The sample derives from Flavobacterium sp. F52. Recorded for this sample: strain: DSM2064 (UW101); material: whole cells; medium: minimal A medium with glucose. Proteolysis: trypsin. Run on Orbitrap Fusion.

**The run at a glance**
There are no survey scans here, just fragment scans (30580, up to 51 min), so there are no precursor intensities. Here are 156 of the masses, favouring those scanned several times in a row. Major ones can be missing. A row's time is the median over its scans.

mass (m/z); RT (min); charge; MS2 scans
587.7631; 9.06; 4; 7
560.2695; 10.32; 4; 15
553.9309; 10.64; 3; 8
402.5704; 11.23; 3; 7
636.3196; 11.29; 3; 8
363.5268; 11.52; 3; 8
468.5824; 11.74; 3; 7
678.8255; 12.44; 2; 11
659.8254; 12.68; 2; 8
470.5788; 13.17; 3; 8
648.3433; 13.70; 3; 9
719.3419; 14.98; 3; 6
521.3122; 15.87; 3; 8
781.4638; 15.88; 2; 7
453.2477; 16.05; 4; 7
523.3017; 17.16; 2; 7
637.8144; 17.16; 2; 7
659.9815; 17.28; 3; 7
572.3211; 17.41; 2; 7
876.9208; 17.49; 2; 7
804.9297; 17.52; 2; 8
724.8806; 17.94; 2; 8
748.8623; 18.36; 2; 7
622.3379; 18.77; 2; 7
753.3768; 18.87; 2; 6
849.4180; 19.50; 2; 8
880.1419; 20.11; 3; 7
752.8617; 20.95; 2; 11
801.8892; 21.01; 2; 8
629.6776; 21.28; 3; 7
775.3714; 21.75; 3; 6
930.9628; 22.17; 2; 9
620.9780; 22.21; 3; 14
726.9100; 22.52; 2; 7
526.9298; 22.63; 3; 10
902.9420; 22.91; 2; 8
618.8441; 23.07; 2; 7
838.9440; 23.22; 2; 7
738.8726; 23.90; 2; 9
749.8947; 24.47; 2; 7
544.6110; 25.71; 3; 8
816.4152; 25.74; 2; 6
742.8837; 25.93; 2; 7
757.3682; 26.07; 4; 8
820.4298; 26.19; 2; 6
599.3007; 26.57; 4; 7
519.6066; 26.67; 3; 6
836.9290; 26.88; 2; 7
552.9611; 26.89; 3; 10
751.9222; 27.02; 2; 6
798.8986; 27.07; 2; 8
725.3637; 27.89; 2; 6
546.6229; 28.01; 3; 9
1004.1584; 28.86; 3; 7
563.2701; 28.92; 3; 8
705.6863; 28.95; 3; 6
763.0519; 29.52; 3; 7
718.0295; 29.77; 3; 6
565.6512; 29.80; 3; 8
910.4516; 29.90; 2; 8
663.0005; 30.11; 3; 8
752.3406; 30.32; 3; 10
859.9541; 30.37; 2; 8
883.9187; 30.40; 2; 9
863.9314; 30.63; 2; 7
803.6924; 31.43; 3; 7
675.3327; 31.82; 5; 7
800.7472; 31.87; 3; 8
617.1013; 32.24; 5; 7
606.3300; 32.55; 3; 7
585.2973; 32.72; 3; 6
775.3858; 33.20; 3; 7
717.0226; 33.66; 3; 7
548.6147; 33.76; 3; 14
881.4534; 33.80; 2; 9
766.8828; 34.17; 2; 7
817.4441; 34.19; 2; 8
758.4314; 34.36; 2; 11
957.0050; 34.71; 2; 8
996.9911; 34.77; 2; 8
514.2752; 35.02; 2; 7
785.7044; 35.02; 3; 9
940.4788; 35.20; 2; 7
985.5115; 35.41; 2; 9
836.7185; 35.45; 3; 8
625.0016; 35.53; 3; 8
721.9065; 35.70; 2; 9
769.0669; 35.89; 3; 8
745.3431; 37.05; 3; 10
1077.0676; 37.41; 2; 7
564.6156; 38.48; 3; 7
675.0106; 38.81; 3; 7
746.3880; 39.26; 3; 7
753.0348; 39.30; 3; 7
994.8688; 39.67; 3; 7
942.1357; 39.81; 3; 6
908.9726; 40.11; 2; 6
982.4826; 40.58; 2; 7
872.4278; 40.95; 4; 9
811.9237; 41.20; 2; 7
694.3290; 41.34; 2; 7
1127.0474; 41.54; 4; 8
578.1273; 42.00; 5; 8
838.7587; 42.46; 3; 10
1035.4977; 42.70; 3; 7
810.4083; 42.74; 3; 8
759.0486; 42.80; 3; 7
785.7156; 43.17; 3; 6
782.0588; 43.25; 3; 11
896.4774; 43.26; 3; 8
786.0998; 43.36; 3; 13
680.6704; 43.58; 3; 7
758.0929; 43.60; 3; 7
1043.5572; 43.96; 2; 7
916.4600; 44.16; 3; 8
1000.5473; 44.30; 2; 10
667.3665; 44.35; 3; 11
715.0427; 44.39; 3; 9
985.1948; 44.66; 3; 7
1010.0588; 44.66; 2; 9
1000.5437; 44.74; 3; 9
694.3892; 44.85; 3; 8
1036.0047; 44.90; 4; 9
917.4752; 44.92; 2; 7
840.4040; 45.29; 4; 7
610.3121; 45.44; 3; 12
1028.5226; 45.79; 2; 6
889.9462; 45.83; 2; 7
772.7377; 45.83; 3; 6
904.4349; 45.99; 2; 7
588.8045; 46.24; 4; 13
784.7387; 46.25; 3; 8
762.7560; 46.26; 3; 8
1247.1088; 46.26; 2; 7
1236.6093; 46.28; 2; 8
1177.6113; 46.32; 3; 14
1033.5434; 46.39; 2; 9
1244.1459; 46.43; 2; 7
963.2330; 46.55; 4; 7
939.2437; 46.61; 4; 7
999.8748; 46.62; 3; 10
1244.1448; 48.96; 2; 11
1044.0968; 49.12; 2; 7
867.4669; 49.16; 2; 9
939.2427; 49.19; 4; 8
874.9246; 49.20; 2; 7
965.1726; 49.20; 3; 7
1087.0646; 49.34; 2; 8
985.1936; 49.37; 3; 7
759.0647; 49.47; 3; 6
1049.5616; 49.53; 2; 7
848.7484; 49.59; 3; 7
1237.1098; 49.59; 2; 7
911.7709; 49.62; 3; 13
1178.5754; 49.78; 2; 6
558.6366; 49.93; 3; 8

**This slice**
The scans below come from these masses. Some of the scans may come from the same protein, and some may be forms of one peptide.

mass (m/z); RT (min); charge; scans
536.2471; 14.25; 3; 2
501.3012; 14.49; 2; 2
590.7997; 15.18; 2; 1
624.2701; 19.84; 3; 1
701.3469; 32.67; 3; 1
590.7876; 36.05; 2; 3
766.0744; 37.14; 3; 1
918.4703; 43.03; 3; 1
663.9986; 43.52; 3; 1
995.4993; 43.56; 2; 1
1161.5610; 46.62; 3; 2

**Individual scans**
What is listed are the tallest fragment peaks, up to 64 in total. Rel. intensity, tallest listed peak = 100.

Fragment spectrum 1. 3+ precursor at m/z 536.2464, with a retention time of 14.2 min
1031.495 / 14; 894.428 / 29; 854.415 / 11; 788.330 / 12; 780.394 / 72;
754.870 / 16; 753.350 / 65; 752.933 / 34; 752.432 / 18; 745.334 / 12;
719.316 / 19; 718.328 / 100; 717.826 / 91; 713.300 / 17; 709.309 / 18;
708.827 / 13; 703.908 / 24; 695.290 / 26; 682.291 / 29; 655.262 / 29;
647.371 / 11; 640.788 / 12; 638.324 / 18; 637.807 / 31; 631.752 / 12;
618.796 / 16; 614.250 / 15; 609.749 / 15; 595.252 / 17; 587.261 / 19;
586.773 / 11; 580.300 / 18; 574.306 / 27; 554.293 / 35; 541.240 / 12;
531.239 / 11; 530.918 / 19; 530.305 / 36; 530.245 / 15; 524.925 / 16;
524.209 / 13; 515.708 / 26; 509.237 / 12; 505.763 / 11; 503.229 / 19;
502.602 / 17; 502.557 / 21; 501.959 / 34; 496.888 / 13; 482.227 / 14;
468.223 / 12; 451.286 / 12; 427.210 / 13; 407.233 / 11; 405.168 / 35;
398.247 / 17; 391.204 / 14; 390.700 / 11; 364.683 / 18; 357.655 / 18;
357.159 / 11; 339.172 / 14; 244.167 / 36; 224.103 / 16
Candidate: TAC[Carbamidomethyl]DKHNPEFYPK
Confidence in the match: confident
Not ruled out: n/a
Fragment matches:
1031.495 / 14 y8; 894.428 / 29 y7; 854.415 / 11 none; 788.330 / 12 none; 780.394 / 72 y6;
754.870 / 16 none; 753.350 / 65 y12++; 752.933 / 34 none; 752.432 / 18 none; 745.334 / 12 none;
719.316 / 19 none; 718.328 / 100 y11++ M+1; 717.826 / 91 y11++; 713.300 / 17 b6; 709.309 / 18 y11-NH3++;
708.827 / 13 y11-H2O++; 703.908 / 24 none; 695.290 / 26 b6-H2O; 682.291 / 29 b11++; 655.262 / 29 none;
647.371 / 11 none; 640.788 / 12 none; 638.324 / 18 none; 637.807 / 31 y10++; 631.752 / 12 none;
618.796 / 16 none; 614.250 / 15 none; 609.749 / 15 none; 595.252 / 17 none; 587.261 / 19 none;
586.773 / 11 none; 580.300 / 18 y9++; 574.306 / 27 none; 554.293 / 35 y4; 541.240 / 12 none;
531.239 / 11 none; 530.918 / 19 none; 530.305 / 36 none; 530.245 / 15 parent-H2O+++; 524.925 / 16 none;
524.209 / 13 none; 515.708 / 26 none; 509.237 / 12 none; 505.763 / 11 none; 503.229 / 19 none;
502.602 / 17 none; 502.557 / 21 none; 501.959 / 34 none; 496.888 / 13 none; 482.227 / 14 none;
468.223 / 12 none; 451.286 / 12 none; 427.210 / 13 none; 407.233 / 11 y3; 405.168 / 35 b7-H2O++;
398.247 / 17 none; 391.204 / 14 none; 390.700 / 11 y6++; 364.683 / 18 none; 357.655 / 18 none;
357.159 / 11 b6++; 339.172 / 14 none; 244.167 / 36 y2; 224.103 / 16 none

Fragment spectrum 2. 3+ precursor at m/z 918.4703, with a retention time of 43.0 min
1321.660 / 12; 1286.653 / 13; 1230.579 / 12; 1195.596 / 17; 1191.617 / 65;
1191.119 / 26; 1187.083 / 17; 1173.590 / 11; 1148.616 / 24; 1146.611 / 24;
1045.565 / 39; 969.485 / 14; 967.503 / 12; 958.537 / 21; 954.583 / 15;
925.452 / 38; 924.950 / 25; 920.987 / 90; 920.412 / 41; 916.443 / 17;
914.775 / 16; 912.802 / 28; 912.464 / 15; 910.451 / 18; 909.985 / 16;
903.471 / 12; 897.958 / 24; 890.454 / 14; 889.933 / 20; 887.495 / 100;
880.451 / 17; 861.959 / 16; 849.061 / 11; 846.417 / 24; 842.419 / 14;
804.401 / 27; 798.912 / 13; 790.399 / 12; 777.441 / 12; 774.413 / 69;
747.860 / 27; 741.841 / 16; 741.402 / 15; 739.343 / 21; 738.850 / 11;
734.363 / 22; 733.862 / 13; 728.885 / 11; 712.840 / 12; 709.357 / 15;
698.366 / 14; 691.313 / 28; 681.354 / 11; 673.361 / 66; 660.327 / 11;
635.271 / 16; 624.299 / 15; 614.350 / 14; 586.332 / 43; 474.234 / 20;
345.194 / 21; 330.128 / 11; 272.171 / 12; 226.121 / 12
Candidate: IAGMTTDTEFKADIITSALTSPWGVK
Confidence in the match: probable
Not ruled out: n/a
Fragment matches:
1321.660 / 12 none; 1286.653 / 13 none; 1230.579 / 12 none; 1195.596 / 17 none; 1191.617 / 65 y22++ M+1;
1191.119 / 26 y22++; 1187.083 / 17 none; 1173.590 / 11 none; 1148.616 / 24 none; 1146.611 / 24 y11;
1045.565 / 39 y10; 969.485 / 14 none; 967.503 / 12 none; 958.537 / 21 y9; 954.583 / 15 none;
925.452 / 38 b18-NH3++; 924.950 / 25 b18-H2O++; 920.987 / 90 none; 920.412 / 41 b9; 916.443 / 17 none;
914.775 / 16 none; 912.802 / 28 parent-NH3+++; 912.464 / 15 parent-H2O+++; 910.451 / 18 none; 909.985 / 16 none;
903.471 / 12 none; 897.958 / 24 none; 890.454 / 14 none; 889.933 / 20 b17-NH3++; 887.495 / 100 y8;
880.451 / 17 none; 861.959 / 16 none; 849.061 / 11 none; 846.417 / 24 b16-NH3++; 842.419 / 14 none;
804.401 / 27 b15++; 798.912 / 13 none; 790.399 / 12 none; 777.441 / 12 none; 774.413 / 69 y7;
747.860 / 27 b14++; 741.841 / 16 none; 741.402 / 15 none; 739.343 / 21 b14-NH3++; 738.850 / 11 b14-H2O++;
734.363 / 22 none; 733.862 / 13 none; 728.885 / 11 none; 712.840 / 12 none; 709.357 / 15 none;
698.366 / 14 none; 691.313 / 28 b13++; 681.354 / 11 none; 673.361 / 66 y6; 660.327 / 11 none;
635.271 / 16 none; 624.299 / 15 none; 614.350 / 14 none; 586.332 / 43 y5; 474.234 / 20 b5;
345.194 / 21 none; 330.128 / 11 none; 272.171 / 12 none; 226.121 / 12 none

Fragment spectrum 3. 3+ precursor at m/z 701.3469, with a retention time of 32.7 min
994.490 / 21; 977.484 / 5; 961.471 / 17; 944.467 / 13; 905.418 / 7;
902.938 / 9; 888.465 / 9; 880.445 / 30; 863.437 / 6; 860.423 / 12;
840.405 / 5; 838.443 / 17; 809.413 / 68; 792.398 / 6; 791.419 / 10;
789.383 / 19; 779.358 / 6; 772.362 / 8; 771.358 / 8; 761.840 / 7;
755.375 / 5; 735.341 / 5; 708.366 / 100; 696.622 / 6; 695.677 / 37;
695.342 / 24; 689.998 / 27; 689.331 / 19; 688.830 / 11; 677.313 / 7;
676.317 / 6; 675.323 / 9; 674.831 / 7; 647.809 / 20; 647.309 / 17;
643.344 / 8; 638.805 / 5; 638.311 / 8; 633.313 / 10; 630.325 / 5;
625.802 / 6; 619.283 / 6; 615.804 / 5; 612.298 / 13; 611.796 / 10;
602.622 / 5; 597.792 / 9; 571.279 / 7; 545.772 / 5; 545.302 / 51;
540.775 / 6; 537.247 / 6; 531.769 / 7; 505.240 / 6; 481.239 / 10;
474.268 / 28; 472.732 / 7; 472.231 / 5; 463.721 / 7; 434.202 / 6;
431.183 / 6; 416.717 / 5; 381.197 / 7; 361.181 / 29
Candidate: FKNNN[Deamidated]GIATFNATYALGER
Confidence in the match: possible
Not ruled out: FKNN[Deamidated]NGIATFNATYALGER (unlikely); FKN[Deamidated]NNGIATFNATYALGER (unlikely)
Positional isomers that this scan does not fully resolve.
Fragment matches for the first candidate:
994.490 / 21 y9; 977.484 / 5 none; 961.471 / 17 b9; 944.467 / 13 none; 905.418 / 7 y17-NH3++;
902.938 / 9 none; 888.465 / 9 none; 880.445 / 30 y8; 863.437 / 6 y8-NH3; 860.423 / 12 b8;
840.405 / 5 none; 838.443 / 17 none; 809.413 / 68 y7; 792.398 / 6 y7-NH3; 791.419 / 10 none;
789.383 / 19 b7; 779.358 / 6 b14++; 772.362 / 8 b7-NH3; 771.358 / 8 none; 761.840 / 7 none;
755.375 / 5 none; 735.341 / 5 none; 708.366 / 100 y6; 696.622 / 6 none; 695.677 / 37 parent-NH3+++;
695.342 / 24 parent-H2O+++; 689.998 / 27 none; 689.331 / 19 b13-NH3++; 688.830 / 11 b13-H2O++; 677.313 / 7 none;
676.317 / 6 none; 675.323 / 9 none; 674.831 / 7 none; 647.809 / 20 b12++ M+1; 647.309 / 17 b12++;
643.344 / 8 none; 638.805 / 5 b12-NH3++; 638.311 / 8 b12-H2O++; 633.313 / 10 none; 630.325 / 5 none;
625.802 / 6 none; 619.283 / 6 b5; 615.804 / 5 none; 612.298 / 13 b11++ M+1; 611.796 / 10 b11++;
602.622 / 5 none; 597.792 / 9 none; 571.279 / 7 y10++; 545.772 / 5 b10-H2O++; 545.302 / 51 y5;
540.775 / 6 none; 537.247 / 6 none; 531.769 / 7 none; 505.240 / 6 none; 481.239 / 10 b9++;
474.268 / 28 y4; 472.732 / 7 b9-NH3++; 472.231 / 5 b9-H2O++; 463.721 / 7 none; 434.202 / 6 int. ATFN;
431.183 / 6 none; 416.717 / 5 none; 381.197 / 7 none; 361.181 / 29 y3

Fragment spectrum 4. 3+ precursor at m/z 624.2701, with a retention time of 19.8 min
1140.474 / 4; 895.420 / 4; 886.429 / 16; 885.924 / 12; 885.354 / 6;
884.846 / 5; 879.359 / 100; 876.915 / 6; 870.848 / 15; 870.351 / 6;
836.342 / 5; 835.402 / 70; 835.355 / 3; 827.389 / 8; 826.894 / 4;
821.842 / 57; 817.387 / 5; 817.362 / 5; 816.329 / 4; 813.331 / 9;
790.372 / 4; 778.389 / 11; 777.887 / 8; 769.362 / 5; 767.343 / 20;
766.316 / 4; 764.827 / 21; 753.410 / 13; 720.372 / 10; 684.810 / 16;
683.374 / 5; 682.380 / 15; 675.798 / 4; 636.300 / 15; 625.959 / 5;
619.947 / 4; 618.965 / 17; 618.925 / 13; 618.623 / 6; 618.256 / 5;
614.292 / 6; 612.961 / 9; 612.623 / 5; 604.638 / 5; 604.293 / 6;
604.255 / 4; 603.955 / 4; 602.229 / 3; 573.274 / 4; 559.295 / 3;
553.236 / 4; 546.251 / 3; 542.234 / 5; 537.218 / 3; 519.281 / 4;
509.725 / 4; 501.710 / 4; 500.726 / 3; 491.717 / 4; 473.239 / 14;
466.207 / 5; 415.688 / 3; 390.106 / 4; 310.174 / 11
Candidate: IDNC[Carbamidomethyl]TKDEQMYYYK
Confidence in the match: confident
Not ruled out: n/a
Fragment matches:
1140.474 / 4 none; 895.420 / 4 none; 886.429 / 16 none; 885.924 / 12 none; 885.354 / 6 none;
884.846 / 5 none; 879.359 / 100 y13++; 876.915 / 6 none; 870.848 / 15 y13-NH3++; 870.351 / 6 y13-H2O++;
836.342 / 5 none; 835.402 / 70 none; 835.355 / 3 none; 827.389 / 8 none; 826.894 / 4 none;
821.842 / 57 y12++; 817.387 / 5 none; 817.362 / 5 none; 816.329 / 4 none; 813.331 / 9 y12-NH3++;
790.372 / 4 none; 778.389 / 11 none; 777.887 / 8 none; 769.362 / 5 none; 767.343 / 20 y5;
766.316 / 4 none; 764.827 / 21 y11++; 753.410 / 13 none; 720.372 / 10 none; 684.810 / 16 y10++;
683.374 / 5 none; 682.380 / 15 none; 675.798 / 4 y10-H2O++; 636.300 / 15 y4; 625.959 / 5 none;
619.947 / 4 none; 618.965 / 17 none; 618.925 / 13 none; 618.623 / 6 none; 618.256 / 5 b10++;
614.292 / 6 none; 612.961 / 9 none; 612.623 / 5 none; 604.638 / 5 none; 604.293 / 6 none;
604.255 / 4 none; 603.955 / 4 none; 602.229 / 3 none; 573.274 / 4 none; 559.295 / 3 none;
553.236 / 4 none; 546.251 / 3 none; 542.234 / 5 none; 537.218 / 3 none; 519.281 / 4 none;
509.725 / 4 none; 501.710 / 4 none; 500.726 / 3 none; 491.717 / 4 none; 473.239 / 14 y3;
466.207 / 5 none; 415.688 / 3 none; 390.106 / 4 int. DNC[Carbamidomethyl]; 310.174 / 11 y2

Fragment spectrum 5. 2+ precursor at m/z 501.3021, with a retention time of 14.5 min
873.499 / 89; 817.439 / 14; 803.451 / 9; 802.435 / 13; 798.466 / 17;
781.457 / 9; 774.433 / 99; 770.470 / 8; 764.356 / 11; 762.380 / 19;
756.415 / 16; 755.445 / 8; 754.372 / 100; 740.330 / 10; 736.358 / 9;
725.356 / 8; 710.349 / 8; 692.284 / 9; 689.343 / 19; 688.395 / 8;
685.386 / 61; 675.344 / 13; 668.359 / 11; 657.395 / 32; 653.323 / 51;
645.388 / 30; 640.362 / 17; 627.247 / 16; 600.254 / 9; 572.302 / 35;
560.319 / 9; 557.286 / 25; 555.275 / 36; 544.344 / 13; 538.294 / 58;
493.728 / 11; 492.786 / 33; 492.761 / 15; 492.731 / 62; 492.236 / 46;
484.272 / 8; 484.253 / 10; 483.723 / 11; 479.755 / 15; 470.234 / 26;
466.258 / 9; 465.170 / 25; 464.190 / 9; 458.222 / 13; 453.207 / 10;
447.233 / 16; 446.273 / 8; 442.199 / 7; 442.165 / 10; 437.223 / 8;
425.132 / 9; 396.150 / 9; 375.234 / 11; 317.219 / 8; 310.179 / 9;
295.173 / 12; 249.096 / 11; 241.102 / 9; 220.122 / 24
Candidate: KVETNIIGK
Confidence in the match: probable
Not ruled out: n/a
Fragment matches:
873.499 / 89 y8; 817.439 / 14 none; 803.451 / 9 none; 802.435 / 13 none; 798.466 / 17 b7;
781.457 / 9 none; 774.433 / 99 y7; 770.470 / 8 a7; 764.356 / 11 none; 762.380 / 19 none;
756.415 / 16 y7-H2O; 755.445 / 8 none; 754.372 / 100 none; 740.330 / 10 none; 736.358 / 9 none;
725.356 / 8 none; 710.349 / 8 none; 692.284 / 9 none; 689.343 / 19 none; 688.395 / 8 none;
685.386 / 61 b6; 675.344 / 13 none; 668.359 / 11 b6-NH3; 657.395 / 32 a6; 653.323 / 51 none;
645.388 / 30 y6; 640.362 / 17 none; 627.247 / 16 none; 600.254 / 9 none; 572.302 / 35 b5;
560.319 / 9 none; 557.286 / 25 none; 555.275 / 36 b5-NH3; 544.344 / 13 y5; 538.294 / 58 none;
493.728 / 11 none; 492.786 / 33 parent-NH3++; 492.761 / 15 none; 492.731 / 62 none; 492.236 / 46 none;
484.272 / 8 none; 484.253 / 10 none; 483.723 / 11 none; 479.755 / 15 none; 470.234 / 26 none;
466.258 / 9 none; 465.170 / 25 none; 464.190 / 9 none; 458.222 / 13 int. ETNI; 453.207 / 10 none;
447.233 / 16 none; 446.273 / 8 none; 442.199 / 7 none; 442.165 / 10 none; 437.223 / 8 none;
425.132 / 9 none; 396.150 / 9 none; 375.234 / 11 none; 317.219 / 8 y3; 310.179 / 9 none;
295.173 / 12 none; 249.096 / 11 none; 241.102 / 9 none; 220.122 / 24 none

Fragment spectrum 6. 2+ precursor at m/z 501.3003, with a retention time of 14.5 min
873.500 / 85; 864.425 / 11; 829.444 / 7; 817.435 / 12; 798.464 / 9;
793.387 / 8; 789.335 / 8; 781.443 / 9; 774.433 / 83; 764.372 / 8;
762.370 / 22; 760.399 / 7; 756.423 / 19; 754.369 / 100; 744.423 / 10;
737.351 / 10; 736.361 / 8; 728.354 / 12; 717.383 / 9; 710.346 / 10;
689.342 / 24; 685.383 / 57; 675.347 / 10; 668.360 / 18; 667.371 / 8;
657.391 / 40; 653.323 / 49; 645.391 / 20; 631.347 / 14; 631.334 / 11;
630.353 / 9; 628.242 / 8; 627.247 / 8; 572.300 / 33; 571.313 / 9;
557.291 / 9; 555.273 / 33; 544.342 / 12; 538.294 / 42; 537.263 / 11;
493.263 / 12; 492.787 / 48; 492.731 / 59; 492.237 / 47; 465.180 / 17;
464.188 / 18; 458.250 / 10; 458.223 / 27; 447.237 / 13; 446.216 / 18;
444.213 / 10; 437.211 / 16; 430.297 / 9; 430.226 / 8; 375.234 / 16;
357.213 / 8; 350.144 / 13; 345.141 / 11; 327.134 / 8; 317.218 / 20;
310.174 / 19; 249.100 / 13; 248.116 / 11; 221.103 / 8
The same precursor as scan 5 and at about the same time. The peaks in common include that scan's b5, b6, b7, y3, y5, y6, y7 and y8.
Candidate: KVETNIIGK
Confidence in the match: probable
Not ruled out: n/a
Fragment matches:
873.500 / 85 y8; 864.425 / 11 none; 829.444 / 7 none; 817.435 / 12 none; 798.464 / 9 b7;
793.387 / 8 none; 789.335 / 8 none; 781.443 / 9 b7-NH3; 774.433 / 83 y7; 764.372 / 8 none;
762.370 / 22 none; 760.399 / 7 none; 756.423 / 19 y7-H2O; 754.369 / 100 none; 744.423 / 10 none;
737.351 / 10 none; 736.361 / 8 none; 728.354 / 12 none; 717.383 / 9 none; 710.346 / 10 none;
689.342 / 24 none; 685.383 / 57 b6; 675.347 / 10 none; 668.360 / 18 b6-NH3; 667.371 / 8 b6-H2O;
657.391 / 40 a6; 653.323 / 49 none; 645.391 / 20 y6; 631.347 / 14 none; 631.334 / 11 none;
630.353 / 9 none; 628.242 / 8 none; 627.247 / 8 none; 572.300 / 33 b5; 571.313 / 9 none;
557.291 / 9 none; 555.273 / 33 b5-NH3; 544.342 / 12 y5; 538.294 / 42 none; 537.263 / 11 none;
493.263 / 12 none; 492.787 / 48 parent-NH3++; 492.731 / 59 none; 492.237 / 47 none; 465.180 / 17 none;
464.188 / 18 none; 458.250 / 10 none; 458.223 / 27 int. ETNI; 447.237 / 13 none; 446.216 / 18 none;
444.213 / 10 none; 437.211 / 16 none; 430.297 / 9 y4; 430.226 / 8 none; 375.234 / 16 none;
357.213 / 8 b3; 350.144 / 13 none; 345.141 / 11 int. ETN; 327.134 / 8 none; 317.218 / 20 y3;
310.174 / 19 none; 249.100 / 13 none; 248.116 / 11 none; 221.103 / 8 none

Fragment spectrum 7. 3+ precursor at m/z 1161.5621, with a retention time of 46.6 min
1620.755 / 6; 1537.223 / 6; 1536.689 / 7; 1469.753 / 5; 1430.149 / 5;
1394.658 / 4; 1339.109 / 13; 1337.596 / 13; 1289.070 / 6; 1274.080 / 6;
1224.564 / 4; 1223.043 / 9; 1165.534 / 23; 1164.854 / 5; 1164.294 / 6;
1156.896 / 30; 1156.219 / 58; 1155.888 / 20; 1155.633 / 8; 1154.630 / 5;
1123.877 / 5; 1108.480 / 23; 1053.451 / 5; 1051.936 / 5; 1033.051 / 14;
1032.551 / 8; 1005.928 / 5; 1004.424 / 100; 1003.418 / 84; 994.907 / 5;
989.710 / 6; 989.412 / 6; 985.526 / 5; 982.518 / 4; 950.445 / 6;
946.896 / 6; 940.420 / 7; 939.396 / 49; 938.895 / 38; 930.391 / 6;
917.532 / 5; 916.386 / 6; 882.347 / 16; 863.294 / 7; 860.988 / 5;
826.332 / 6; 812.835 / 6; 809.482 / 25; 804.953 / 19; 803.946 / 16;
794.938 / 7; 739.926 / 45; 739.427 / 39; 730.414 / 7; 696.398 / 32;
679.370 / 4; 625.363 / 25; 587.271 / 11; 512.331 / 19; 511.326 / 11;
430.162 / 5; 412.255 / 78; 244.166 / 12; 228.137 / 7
Candidate: NNWMSDDWKNQTENIEPLLDMVIANVPAPK
Confidence in the match: probable
Not ruled out: n/a
Fragment matches:
1620.755 / 6 none; 1537.223 / 6 none; 1536.689 / 7 none; 1469.753 / 5 none; 1430.149 / 5 none;
1394.658 / 4 none; 1339.109 / 13 none; 1337.596 / 13 b22++; 1289.070 / 6 none; 1274.080 / 6 none;
1224.564 / 4 none; 1223.043 / 9 none; 1165.534 / 23 none; 1164.854 / 5 none; 1164.294 / 6 none;
1156.896 / 30 none; 1156.219 / 58 parent-NH3+++ M+1; 1155.888 / 20 parent-NH3+++; 1155.633 / 8 none; 1154.630 / 5 y11;
1123.877 / 5 none; 1108.480 / 23 b18++; 1053.451 / 5 none; 1051.936 / 5 b17++; 1033.051 / 14 y19++ M+1;
1032.551 / 8 y19++; 1005.928 / 5 none; 1004.424 / 100 none; 1003.418 / 84 b16++; 994.907 / 5 b16-NH3++;
989.710 / 6 none; 989.412 / 6 none; 985.526 / 5 none; 982.518 / 4 none; 950.445 / 6 none;
946.896 / 6 none; 940.420 / 7 none; 939.396 / 49 b15++ M+1; 938.895 / 38 b15++; 930.391 / 6 b15-NH3++;
917.532 / 5 none; 916.386 / 6 none; 882.347 / 16 b14++; 863.294 / 7 b7; 860.988 / 5 none;
826.332 / 6 none; 812.835 / 6 none; 809.482 / 25 y8; 804.953 / 19 none; 803.946 / 16 y15++;
794.938 / 7 y15-H2O++; 739.926 / 45 y14++ M+1; 739.427 / 39 y14++; 730.414 / 7 y14-H2O++; 696.398 / 32 y7;
679.370 / 4 y7-NH3; 625.363 / 25 y6; 587.271 / 11 none; 512.331 / 19 none; 511.326 / 11 y5;
430.162 / 5 none; 412.255 / 78 y4; 244.166 / 12 y2; 228.137 / 7 none

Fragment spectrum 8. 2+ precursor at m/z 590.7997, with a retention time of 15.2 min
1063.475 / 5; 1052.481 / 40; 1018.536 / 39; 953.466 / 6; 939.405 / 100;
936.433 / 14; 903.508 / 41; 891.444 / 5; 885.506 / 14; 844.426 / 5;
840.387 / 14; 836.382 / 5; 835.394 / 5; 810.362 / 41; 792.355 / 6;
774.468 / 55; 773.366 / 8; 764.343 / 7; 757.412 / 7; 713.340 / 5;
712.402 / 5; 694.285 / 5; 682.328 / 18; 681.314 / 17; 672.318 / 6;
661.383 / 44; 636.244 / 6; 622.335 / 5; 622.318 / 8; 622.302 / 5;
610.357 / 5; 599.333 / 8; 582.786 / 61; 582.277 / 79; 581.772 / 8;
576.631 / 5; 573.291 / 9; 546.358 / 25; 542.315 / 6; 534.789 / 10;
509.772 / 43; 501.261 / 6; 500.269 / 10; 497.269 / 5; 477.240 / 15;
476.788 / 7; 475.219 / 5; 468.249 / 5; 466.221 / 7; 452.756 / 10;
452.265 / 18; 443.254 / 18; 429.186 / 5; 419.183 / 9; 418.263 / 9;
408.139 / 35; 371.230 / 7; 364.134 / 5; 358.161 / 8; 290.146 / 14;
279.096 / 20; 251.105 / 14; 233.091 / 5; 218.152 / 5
Candidate: KLEEVYEDR
Confidence in the match: probable
Not ruled out: n/a
Fragment matches:
1063.475 / 5 none; 1052.481 / 40 y8; 1018.536 / 39 none; 953.466 / 6 none; 939.405 / 100 y7;
936.433 / 14 none; 903.508 / 41 none; 891.444 / 5 b7; 885.506 / 14 none; 844.426 / 5 none;
840.387 / 14 none; 836.382 / 5 none; 835.394 / 5 none; 810.362 / 41 y6; 792.355 / 6 y6-H2O;
774.468 / 55 none; 773.366 / 8 none; 764.343 / 7 none; 757.412 / 7 none; 713.340 / 5 none;
712.402 / 5 none; 694.285 / 5 none; 682.328 / 18 none; 681.314 / 17 y5; 672.318 / 6 none;
661.383 / 44 none; 636.244 / 6 none; 622.335 / 5 none; 622.318 / 8 none; 622.302 / 5 none;
610.357 / 5 none; 599.333 / 8 b5; 582.786 / 61 none; 582.277 / 79 parent-NH3++; 581.772 / 8 none;
576.631 / 5 none; 573.291 / 9 none; 546.358 / 25 none; 542.315 / 6 none; 534.789 / 10 none;
509.772 / 43 none; 501.261 / 6 none; 500.269 / 10 b4; 497.269 / 5 none; 477.240 / 15 none;
476.788 / 7 none; 475.219 / 5 none; 468.249 / 5 none; 466.221 / 7 none; 452.756 / 10 none;
452.265 / 18 none; 443.254 / 18 none; 429.186 / 5 none; 419.183 / 9 y3; 418.263 / 9 none;
408.139 / 35 int. YED; 371.230 / 7 b3; 364.134 / 5 none; 358.161 / 8 int. EEV; 290.146 / 14 y2;
279.096 / 20 none; 251.105 / 14 none; 233.091 / 5 none; 218.152 / 5 none

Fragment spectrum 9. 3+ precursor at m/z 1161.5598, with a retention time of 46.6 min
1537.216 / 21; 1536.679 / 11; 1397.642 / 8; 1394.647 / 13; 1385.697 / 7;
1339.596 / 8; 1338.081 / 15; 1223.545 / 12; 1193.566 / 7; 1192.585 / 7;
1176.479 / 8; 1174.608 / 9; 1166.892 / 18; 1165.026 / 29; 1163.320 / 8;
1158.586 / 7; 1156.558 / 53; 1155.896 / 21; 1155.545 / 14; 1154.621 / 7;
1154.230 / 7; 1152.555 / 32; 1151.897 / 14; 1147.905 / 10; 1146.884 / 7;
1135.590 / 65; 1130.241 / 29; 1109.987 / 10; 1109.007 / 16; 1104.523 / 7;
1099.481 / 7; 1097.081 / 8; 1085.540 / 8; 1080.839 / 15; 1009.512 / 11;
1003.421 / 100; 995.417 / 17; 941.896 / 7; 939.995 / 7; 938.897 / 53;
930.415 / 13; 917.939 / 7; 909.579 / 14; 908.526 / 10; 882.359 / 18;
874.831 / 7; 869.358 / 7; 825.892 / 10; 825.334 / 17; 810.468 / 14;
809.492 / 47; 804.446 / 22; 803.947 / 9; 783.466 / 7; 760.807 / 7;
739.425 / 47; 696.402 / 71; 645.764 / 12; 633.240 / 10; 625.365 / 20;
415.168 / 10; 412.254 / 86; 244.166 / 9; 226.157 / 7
Same precursor as scan 7 and at about the same time. The peaks in common include that scan's y2, y4, y6, y7, y8, y11, y14++ and y15++.
Candidate: NNWMSDDWKNQTENIEPLLDMVIANVPAPK
Confidence in the match: probable
Not ruled out: n/a
Fragment matches:
1537.216 / 21 none; 1536.679 / 11 none; 1397.642 / 8 none; 1394.647 / 13 none; 1385.697 / 7 none;
1339.596 / 8 none; 1338.081 / 15 none; 1223.545 / 12 none; 1193.566 / 7 none; 1192.585 / 7 none;
1176.479 / 8 none; 1174.608 / 9 none; 1166.892 / 18 none; 1165.026 / 29 b19++; 1163.320 / 8 none;
1158.586 / 7 none; 1156.558 / 53 none; 1155.896 / 21 parent-NH3+++; 1155.545 / 14 parent-H2O+++; 1154.621 / 7 y11;
1154.230 / 7 none; 1152.555 / 32 none; 1151.897 / 14 none; 1147.905 / 10 none; 1146.884 / 7 none;
1135.590 / 65 none; 1130.241 / 29 none; 1109.987 / 10 none; 1109.007 / 16 none; 1104.523 / 7 none;
1099.481 / 7 b18-H2O++; 1097.081 / 8 none; 1085.540 / 8 none; 1080.839 / 15 none; 1009.512 / 11 none;
1003.421 / 100 b16++; 995.417 / 17 none; 941.896 / 7 none; 939.995 / 7 none; 938.897 / 53 b15++;
930.415 / 13 none; 917.939 / 7 none; 909.579 / 14 none; 908.526 / 10 none; 882.359 / 18 b14++;
874.831 / 7 none; 869.358 / 7 none; 825.892 / 10 none; 825.334 / 17 b13++; 810.468 / 14 none;
809.492 / 47 y8; 804.446 / 22 none; 803.947 / 9 y15++; 783.466 / 7 none; 760.807 / 7 b12++;
739.425 / 47 y14++; 696.402 / 71 y7; 645.764 / 12 none; 633.240 / 10 b5; 625.365 / 20 y6;
415.168 / 10 b3; 412.254 / 86 y4; 244.166 / 9 y2; 226.157 / 7 y2-H2O

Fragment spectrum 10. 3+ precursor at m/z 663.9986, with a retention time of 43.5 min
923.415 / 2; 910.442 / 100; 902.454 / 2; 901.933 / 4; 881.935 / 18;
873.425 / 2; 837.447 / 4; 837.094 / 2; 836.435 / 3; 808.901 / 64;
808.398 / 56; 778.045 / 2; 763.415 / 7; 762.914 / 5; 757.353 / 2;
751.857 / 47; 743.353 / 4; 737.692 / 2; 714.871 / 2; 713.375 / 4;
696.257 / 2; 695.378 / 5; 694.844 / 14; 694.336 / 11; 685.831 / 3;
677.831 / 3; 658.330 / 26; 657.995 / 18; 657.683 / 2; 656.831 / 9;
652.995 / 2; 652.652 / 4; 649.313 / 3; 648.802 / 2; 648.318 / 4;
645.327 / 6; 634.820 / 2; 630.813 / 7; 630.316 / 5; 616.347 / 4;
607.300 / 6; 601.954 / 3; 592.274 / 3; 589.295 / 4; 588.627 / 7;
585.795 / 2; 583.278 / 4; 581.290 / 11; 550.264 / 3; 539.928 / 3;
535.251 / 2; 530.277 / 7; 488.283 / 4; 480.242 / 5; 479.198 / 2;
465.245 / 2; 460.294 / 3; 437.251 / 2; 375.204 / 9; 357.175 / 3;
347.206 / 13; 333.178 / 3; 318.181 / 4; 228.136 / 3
Candidate: GLGFLDQAEHDLITFEGK
Confidence in the match: confident
Not ruled out: n/a
Fragment matches:
923.415 / 2 none; 910.442 / 100 y16++; 902.454 / 2 none; 901.933 / 4 y16-NH3++; 881.935 / 18 y15++;
873.425 / 2 y15-NH3++; 837.447 / 4 none; 837.094 / 2 none; 836.435 / 3 none; 808.901 / 64 y14++ M+1;
808.398 / 56 y14++; 778.045 / 2 none; 763.415 / 7 none; 762.914 / 5 none; 757.353 / 2 none;
751.857 / 47 y13++; 743.353 / 4 y13-NH3++; 737.692 / 2 none; 714.871 / 2 none; 713.375 / 4 b7-H2O;
696.257 / 2 none; 695.378 / 5 none; 694.844 / 14 y12++ M+1; 694.336 / 11 y12++; 685.831 / 3 y12-NH3++;
677.831 / 3 none; 658.330 / 26 parent-NH3+++; 657.995 / 18 parent-H2O+++; 657.683 / 2 none; 656.831 / 9 none;
652.995 / 2 none; 652.652 / 4 none; 649.313 / 3 none; 648.802 / 2 b12++; 648.318 / 4 none;
645.327 / 6 none; 634.820 / 2 none; 630.813 / 7 y11++ M+1; 630.316 / 5 y11++; 616.347 / 4 none;
607.300 / 6 y16+++; 601.954 / 3 none; 592.274 / 3 b11++; 589.295 / 4 none; 588.627 / 7 none;
585.795 / 2 y10-H2O++; 583.278 / 4 b11-H2O++; 581.290 / 11 y5; 550.264 / 3 none; 539.928 / 3 none;
535.251 / 2 none; 530.277 / 7 y9++; 488.283 / 4 b5; 480.242 / 5 y4; 479.198 / 2 none;
465.245 / 2 none; 460.294 / 3 a5; 437.251 / 2 none; 375.204 / 9 b4; 357.175 / 3 int. LDQ;
347.206 / 13 a4; 333.178 / 3 y3; 318.181 / 4 int. LGF; 228.136 / 3 b3

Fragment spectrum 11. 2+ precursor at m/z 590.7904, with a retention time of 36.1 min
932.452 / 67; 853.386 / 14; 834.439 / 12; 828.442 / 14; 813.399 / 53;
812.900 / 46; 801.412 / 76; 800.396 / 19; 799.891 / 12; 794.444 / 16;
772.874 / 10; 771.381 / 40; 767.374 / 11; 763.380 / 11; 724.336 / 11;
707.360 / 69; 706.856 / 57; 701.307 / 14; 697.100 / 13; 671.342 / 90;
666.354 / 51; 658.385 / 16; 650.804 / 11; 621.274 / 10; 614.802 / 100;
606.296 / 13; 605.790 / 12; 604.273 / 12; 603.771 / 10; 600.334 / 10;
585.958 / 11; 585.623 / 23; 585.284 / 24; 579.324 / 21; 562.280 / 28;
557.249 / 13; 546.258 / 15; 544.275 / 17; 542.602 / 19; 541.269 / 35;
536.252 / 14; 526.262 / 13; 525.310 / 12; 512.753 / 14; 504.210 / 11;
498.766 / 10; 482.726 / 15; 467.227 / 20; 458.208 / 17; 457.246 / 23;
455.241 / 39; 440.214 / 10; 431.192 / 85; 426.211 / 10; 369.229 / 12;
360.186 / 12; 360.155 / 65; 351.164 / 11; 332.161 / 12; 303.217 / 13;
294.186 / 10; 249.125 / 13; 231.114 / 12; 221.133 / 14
Candidate: TFMGSVTYKF
Confidence in the match: probable
Not ruled out: n/a
Fragment matches:
932.452 / 67 y8; 853.386 / 14 none; 834.439 / 12 none; 828.442 / 14 none; 813.399 / 53 none;
812.900 / 46 none; 801.412 / 76 y7; 800.396 / 19 none; 799.891 / 12 none; 794.444 / 16 none;
772.874 / 10 none; 771.381 / 40 none; 767.374 / 11 none; 763.380 / 11 none; 724.336 / 11 b7;
707.360 / 69 none; 706.856 / 57 none; 701.307 / 14 none; 697.100 / 13 none; 671.342 / 90 none;
666.354 / 51 none; 658.385 / 16 none; 650.804 / 11 none; 621.274 / 10 none; 614.802 / 100 none;
606.296 / 13 none; 605.790 / 12 none; 604.273 / 12 none; 603.771 / 10 none; 600.334 / 10 none;
585.958 / 11 none; 585.623 / 23 none; 585.284 / 24 none; 579.324 / 21 none; 562.280 / 28 none;
557.249 / 13 none; 546.258 / 15 none; 544.275 / 17 none; 542.602 / 19 none; 541.269 / 35 y4-NH3;
536.252 / 14 none; 526.262 / 13 none; 525.310 / 12 none; 512.753 / 14 none; 504.210 / 11 none;
498.766 / 10 none; 482.726 / 15 none; 467.227 / 20 none; 458.208 / 17 none; 457.246 / 23 y3;
455.241 / 39 none; 440.214 / 10 y3-NH3; 431.192 / 85 none; 426.211 / 10 none; 369.229 / 12 none;
360.186 / 12 none; 360.155 / 65 none; 351.164 / 11 none; 332.161 / 12 none; 303.217 / 13 none;
294.186 / 10 y2; 249.125 / 13 b2; 231.114 / 12 b2-H2O; 221.133 / 14 a2

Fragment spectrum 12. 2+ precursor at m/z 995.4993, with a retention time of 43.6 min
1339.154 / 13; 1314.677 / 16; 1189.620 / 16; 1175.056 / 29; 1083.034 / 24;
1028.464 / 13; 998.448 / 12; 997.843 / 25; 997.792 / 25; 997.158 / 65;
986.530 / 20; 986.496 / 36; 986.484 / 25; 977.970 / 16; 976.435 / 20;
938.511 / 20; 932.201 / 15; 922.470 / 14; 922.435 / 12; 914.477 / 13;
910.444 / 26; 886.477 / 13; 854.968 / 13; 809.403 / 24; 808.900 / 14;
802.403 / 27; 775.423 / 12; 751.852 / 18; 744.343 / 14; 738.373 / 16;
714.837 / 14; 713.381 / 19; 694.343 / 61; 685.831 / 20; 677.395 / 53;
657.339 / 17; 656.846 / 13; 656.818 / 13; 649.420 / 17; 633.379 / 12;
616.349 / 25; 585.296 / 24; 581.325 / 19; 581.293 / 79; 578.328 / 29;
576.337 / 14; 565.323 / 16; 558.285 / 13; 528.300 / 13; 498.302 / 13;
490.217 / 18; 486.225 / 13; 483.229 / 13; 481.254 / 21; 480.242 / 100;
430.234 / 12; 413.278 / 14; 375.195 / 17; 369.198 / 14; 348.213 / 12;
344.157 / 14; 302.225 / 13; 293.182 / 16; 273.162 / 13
Same neutral mass as scan 10, in a different charge state and at about the same time. The peaks in common include that scan's b4, y4, y5, y12++, y13++ and y16++.
Candidate: GLGFLDQAEHDLITFEGK
Confidence in the match: probable
Not ruled out: n/a
Fragment matches:
1339.154 / 13 none; 1314.677 / 16 none; 1189.620 / 16 none; 1175.056 / 29 none; 1083.034 / 24 none;
1028.464 / 13 none; 998.448 / 12 none; 997.843 / 25 none; 997.792 / 25 none; 997.158 / 65 none;
986.530 / 20 none; 986.496 / 36 parent-H2O++; 986.484 / 25 none; 977.970 / 16 none; 976.435 / 20 none;
938.511 / 20 none; 932.201 / 15 none; 922.470 / 14 y8; 922.435 / 12 b17++; 914.477 / 13 none;
910.444 / 26 y16++; 886.477 / 13 none; 854.968 / 13 none; 809.403 / 24 none; 808.900 / 14 none;
802.403 / 27 b8; 775.423 / 12 none; 751.852 / 18 y13++; 744.343 / 14 none; 738.373 / 16 none;
714.837 / 14 none; 713.381 / 19 none; 694.343 / 61 y12++; 685.831 / 20 y12-NH3++; 677.395 / 53 none;
657.339 / 17 none; 656.846 / 13 none; 656.818 / 13 none; 649.420 / 17 none; 633.379 / 12 none;
616.349 / 25 none; 585.296 / 24 b6-H2O; 581.325 / 19 none; 581.293 / 79 y5; 578.328 / 29 none;
576.337 / 14 none; 565.323 / 16 none; 558.285 / 13 none; 528.300 / 13 none; 498.302 / 13 none;
490.217 / 18 none; 486.225 / 13 none; 483.229 / 13 none; 481.254 / 21 none; 480.242 / 100 y4;
430.234 / 12 none; 413.278 / 14 none; 375.195 / 17 b4; 369.198 / 14 none; 348.213 / 12 none;
344.157 / 14 none; 302.225 / 13 none; 293.182 / 16 none; 273.162 / 13 none

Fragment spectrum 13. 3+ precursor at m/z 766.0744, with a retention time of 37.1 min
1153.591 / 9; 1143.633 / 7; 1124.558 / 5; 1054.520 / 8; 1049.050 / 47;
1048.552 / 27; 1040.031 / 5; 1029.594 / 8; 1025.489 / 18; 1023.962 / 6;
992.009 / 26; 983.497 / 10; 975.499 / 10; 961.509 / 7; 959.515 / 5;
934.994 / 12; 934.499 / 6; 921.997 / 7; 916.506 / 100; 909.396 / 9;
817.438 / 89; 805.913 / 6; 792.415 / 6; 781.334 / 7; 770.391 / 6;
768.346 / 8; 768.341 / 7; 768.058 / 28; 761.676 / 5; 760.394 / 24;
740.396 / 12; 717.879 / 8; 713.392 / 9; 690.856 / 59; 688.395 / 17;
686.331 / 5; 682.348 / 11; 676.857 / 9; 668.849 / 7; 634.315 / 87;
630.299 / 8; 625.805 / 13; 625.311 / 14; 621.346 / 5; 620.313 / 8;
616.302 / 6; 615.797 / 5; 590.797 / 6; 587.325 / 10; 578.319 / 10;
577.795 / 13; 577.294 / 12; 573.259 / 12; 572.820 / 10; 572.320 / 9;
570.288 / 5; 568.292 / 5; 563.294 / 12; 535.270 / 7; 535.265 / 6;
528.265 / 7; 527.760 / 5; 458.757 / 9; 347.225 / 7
Candidate: SLLDQRPDEVNIVENNIVTK
Confidence in the match: confident
Not ruled out: n/a
Fragment matches:
1153.591 / 9 b10; 1143.633 / 7 y10; 1124.558 / 5 none; 1054.520 / 8 b9; 1049.050 / 47 y18++ M+1;
1048.552 / 27 y18++; 1040.031 / 5 y18-NH3++; 1029.594 / 8 y9; 1025.489 / 18 none; 1023.962 / 6 none;
992.009 / 26 y17++; 983.497 / 10 y17-NH3++; 975.499 / 10 b17++; 961.509 / 7 none; 959.515 / 5 none;
934.994 / 12 y16++ M+1; 934.499 / 6 y16++; 921.997 / 7 none; 916.506 / 100 y8; 909.396 / 9 none;
817.438 / 89 y7; 805.913 / 6 none; 792.415 / 6 y14++; 781.334 / 7 none; 770.391 / 6 none;
768.346 / 8 none; 768.341 / 7 none; 768.058 / 28 none; 761.676 / 5 none; 760.394 / 24 parent-NH3+++;
740.396 / 12 b13++; 717.879 / 8 none; 713.392 / 9 b6; 690.856 / 59 b12++; 688.395 / 17 y6;
686.331 / 5 none; 682.348 / 11 b12-NH3++; 676.857 / 9 none; 668.849 / 7 none; 634.315 / 87 b11++;
630.299 / 8 none; 625.805 / 13 b11-NH3++; 625.311 / 14 b11-H2O++; 621.346 / 5 none; 620.313 / 8 none;
616.302 / 6 none; 615.797 / 5 none; 590.797 / 6 none; 587.325 / 10 none; 578.319 / 10 none;
577.795 / 13 b10++ M+1; 577.294 / 12 b10++; 573.259 / 12 none; 572.820 / 10 y10++ M+1; 572.320 / 9 y10++;
570.288 / 5 none; 568.292 / 5 b10-H2O++; 563.294 / 12 none; 535.270 / 7 none; 535.265 / 6 none;
528.265 / 7 b9++ M+1; 527.760 / 5 b9++; 458.757 / 9 y8++; 347.225 / 7 y3

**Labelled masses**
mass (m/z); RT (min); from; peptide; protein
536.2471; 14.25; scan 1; TAC[Carbamidomethyl]DKHNPEFYPK; coproporphyrinogen oxidase (A0ABY0LCV5)
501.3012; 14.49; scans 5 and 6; KVETNIIGK; -
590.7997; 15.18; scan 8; KLEEVYEDR; -
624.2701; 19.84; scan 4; IDNC[Carbamidomethyl]TKDEQMYYYK; -
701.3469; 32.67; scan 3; FKNNN[Deamidated]GIATFNATYALGER (site uncertain); -
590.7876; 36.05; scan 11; TFMGSVTYKF; -
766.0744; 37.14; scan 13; SLLDQRPDEVNIVENNIVTK; -
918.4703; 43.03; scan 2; IAGMTTDTEFKADIITSALTSPWGVK; -
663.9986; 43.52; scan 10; GLGFLDQAEHDLITFEGK; -
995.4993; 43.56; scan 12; GLGFLDQAEHDLITFEGK; -
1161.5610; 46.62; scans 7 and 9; NNWMSDDWKNQTENIEPLLDMVIANVPAPK; -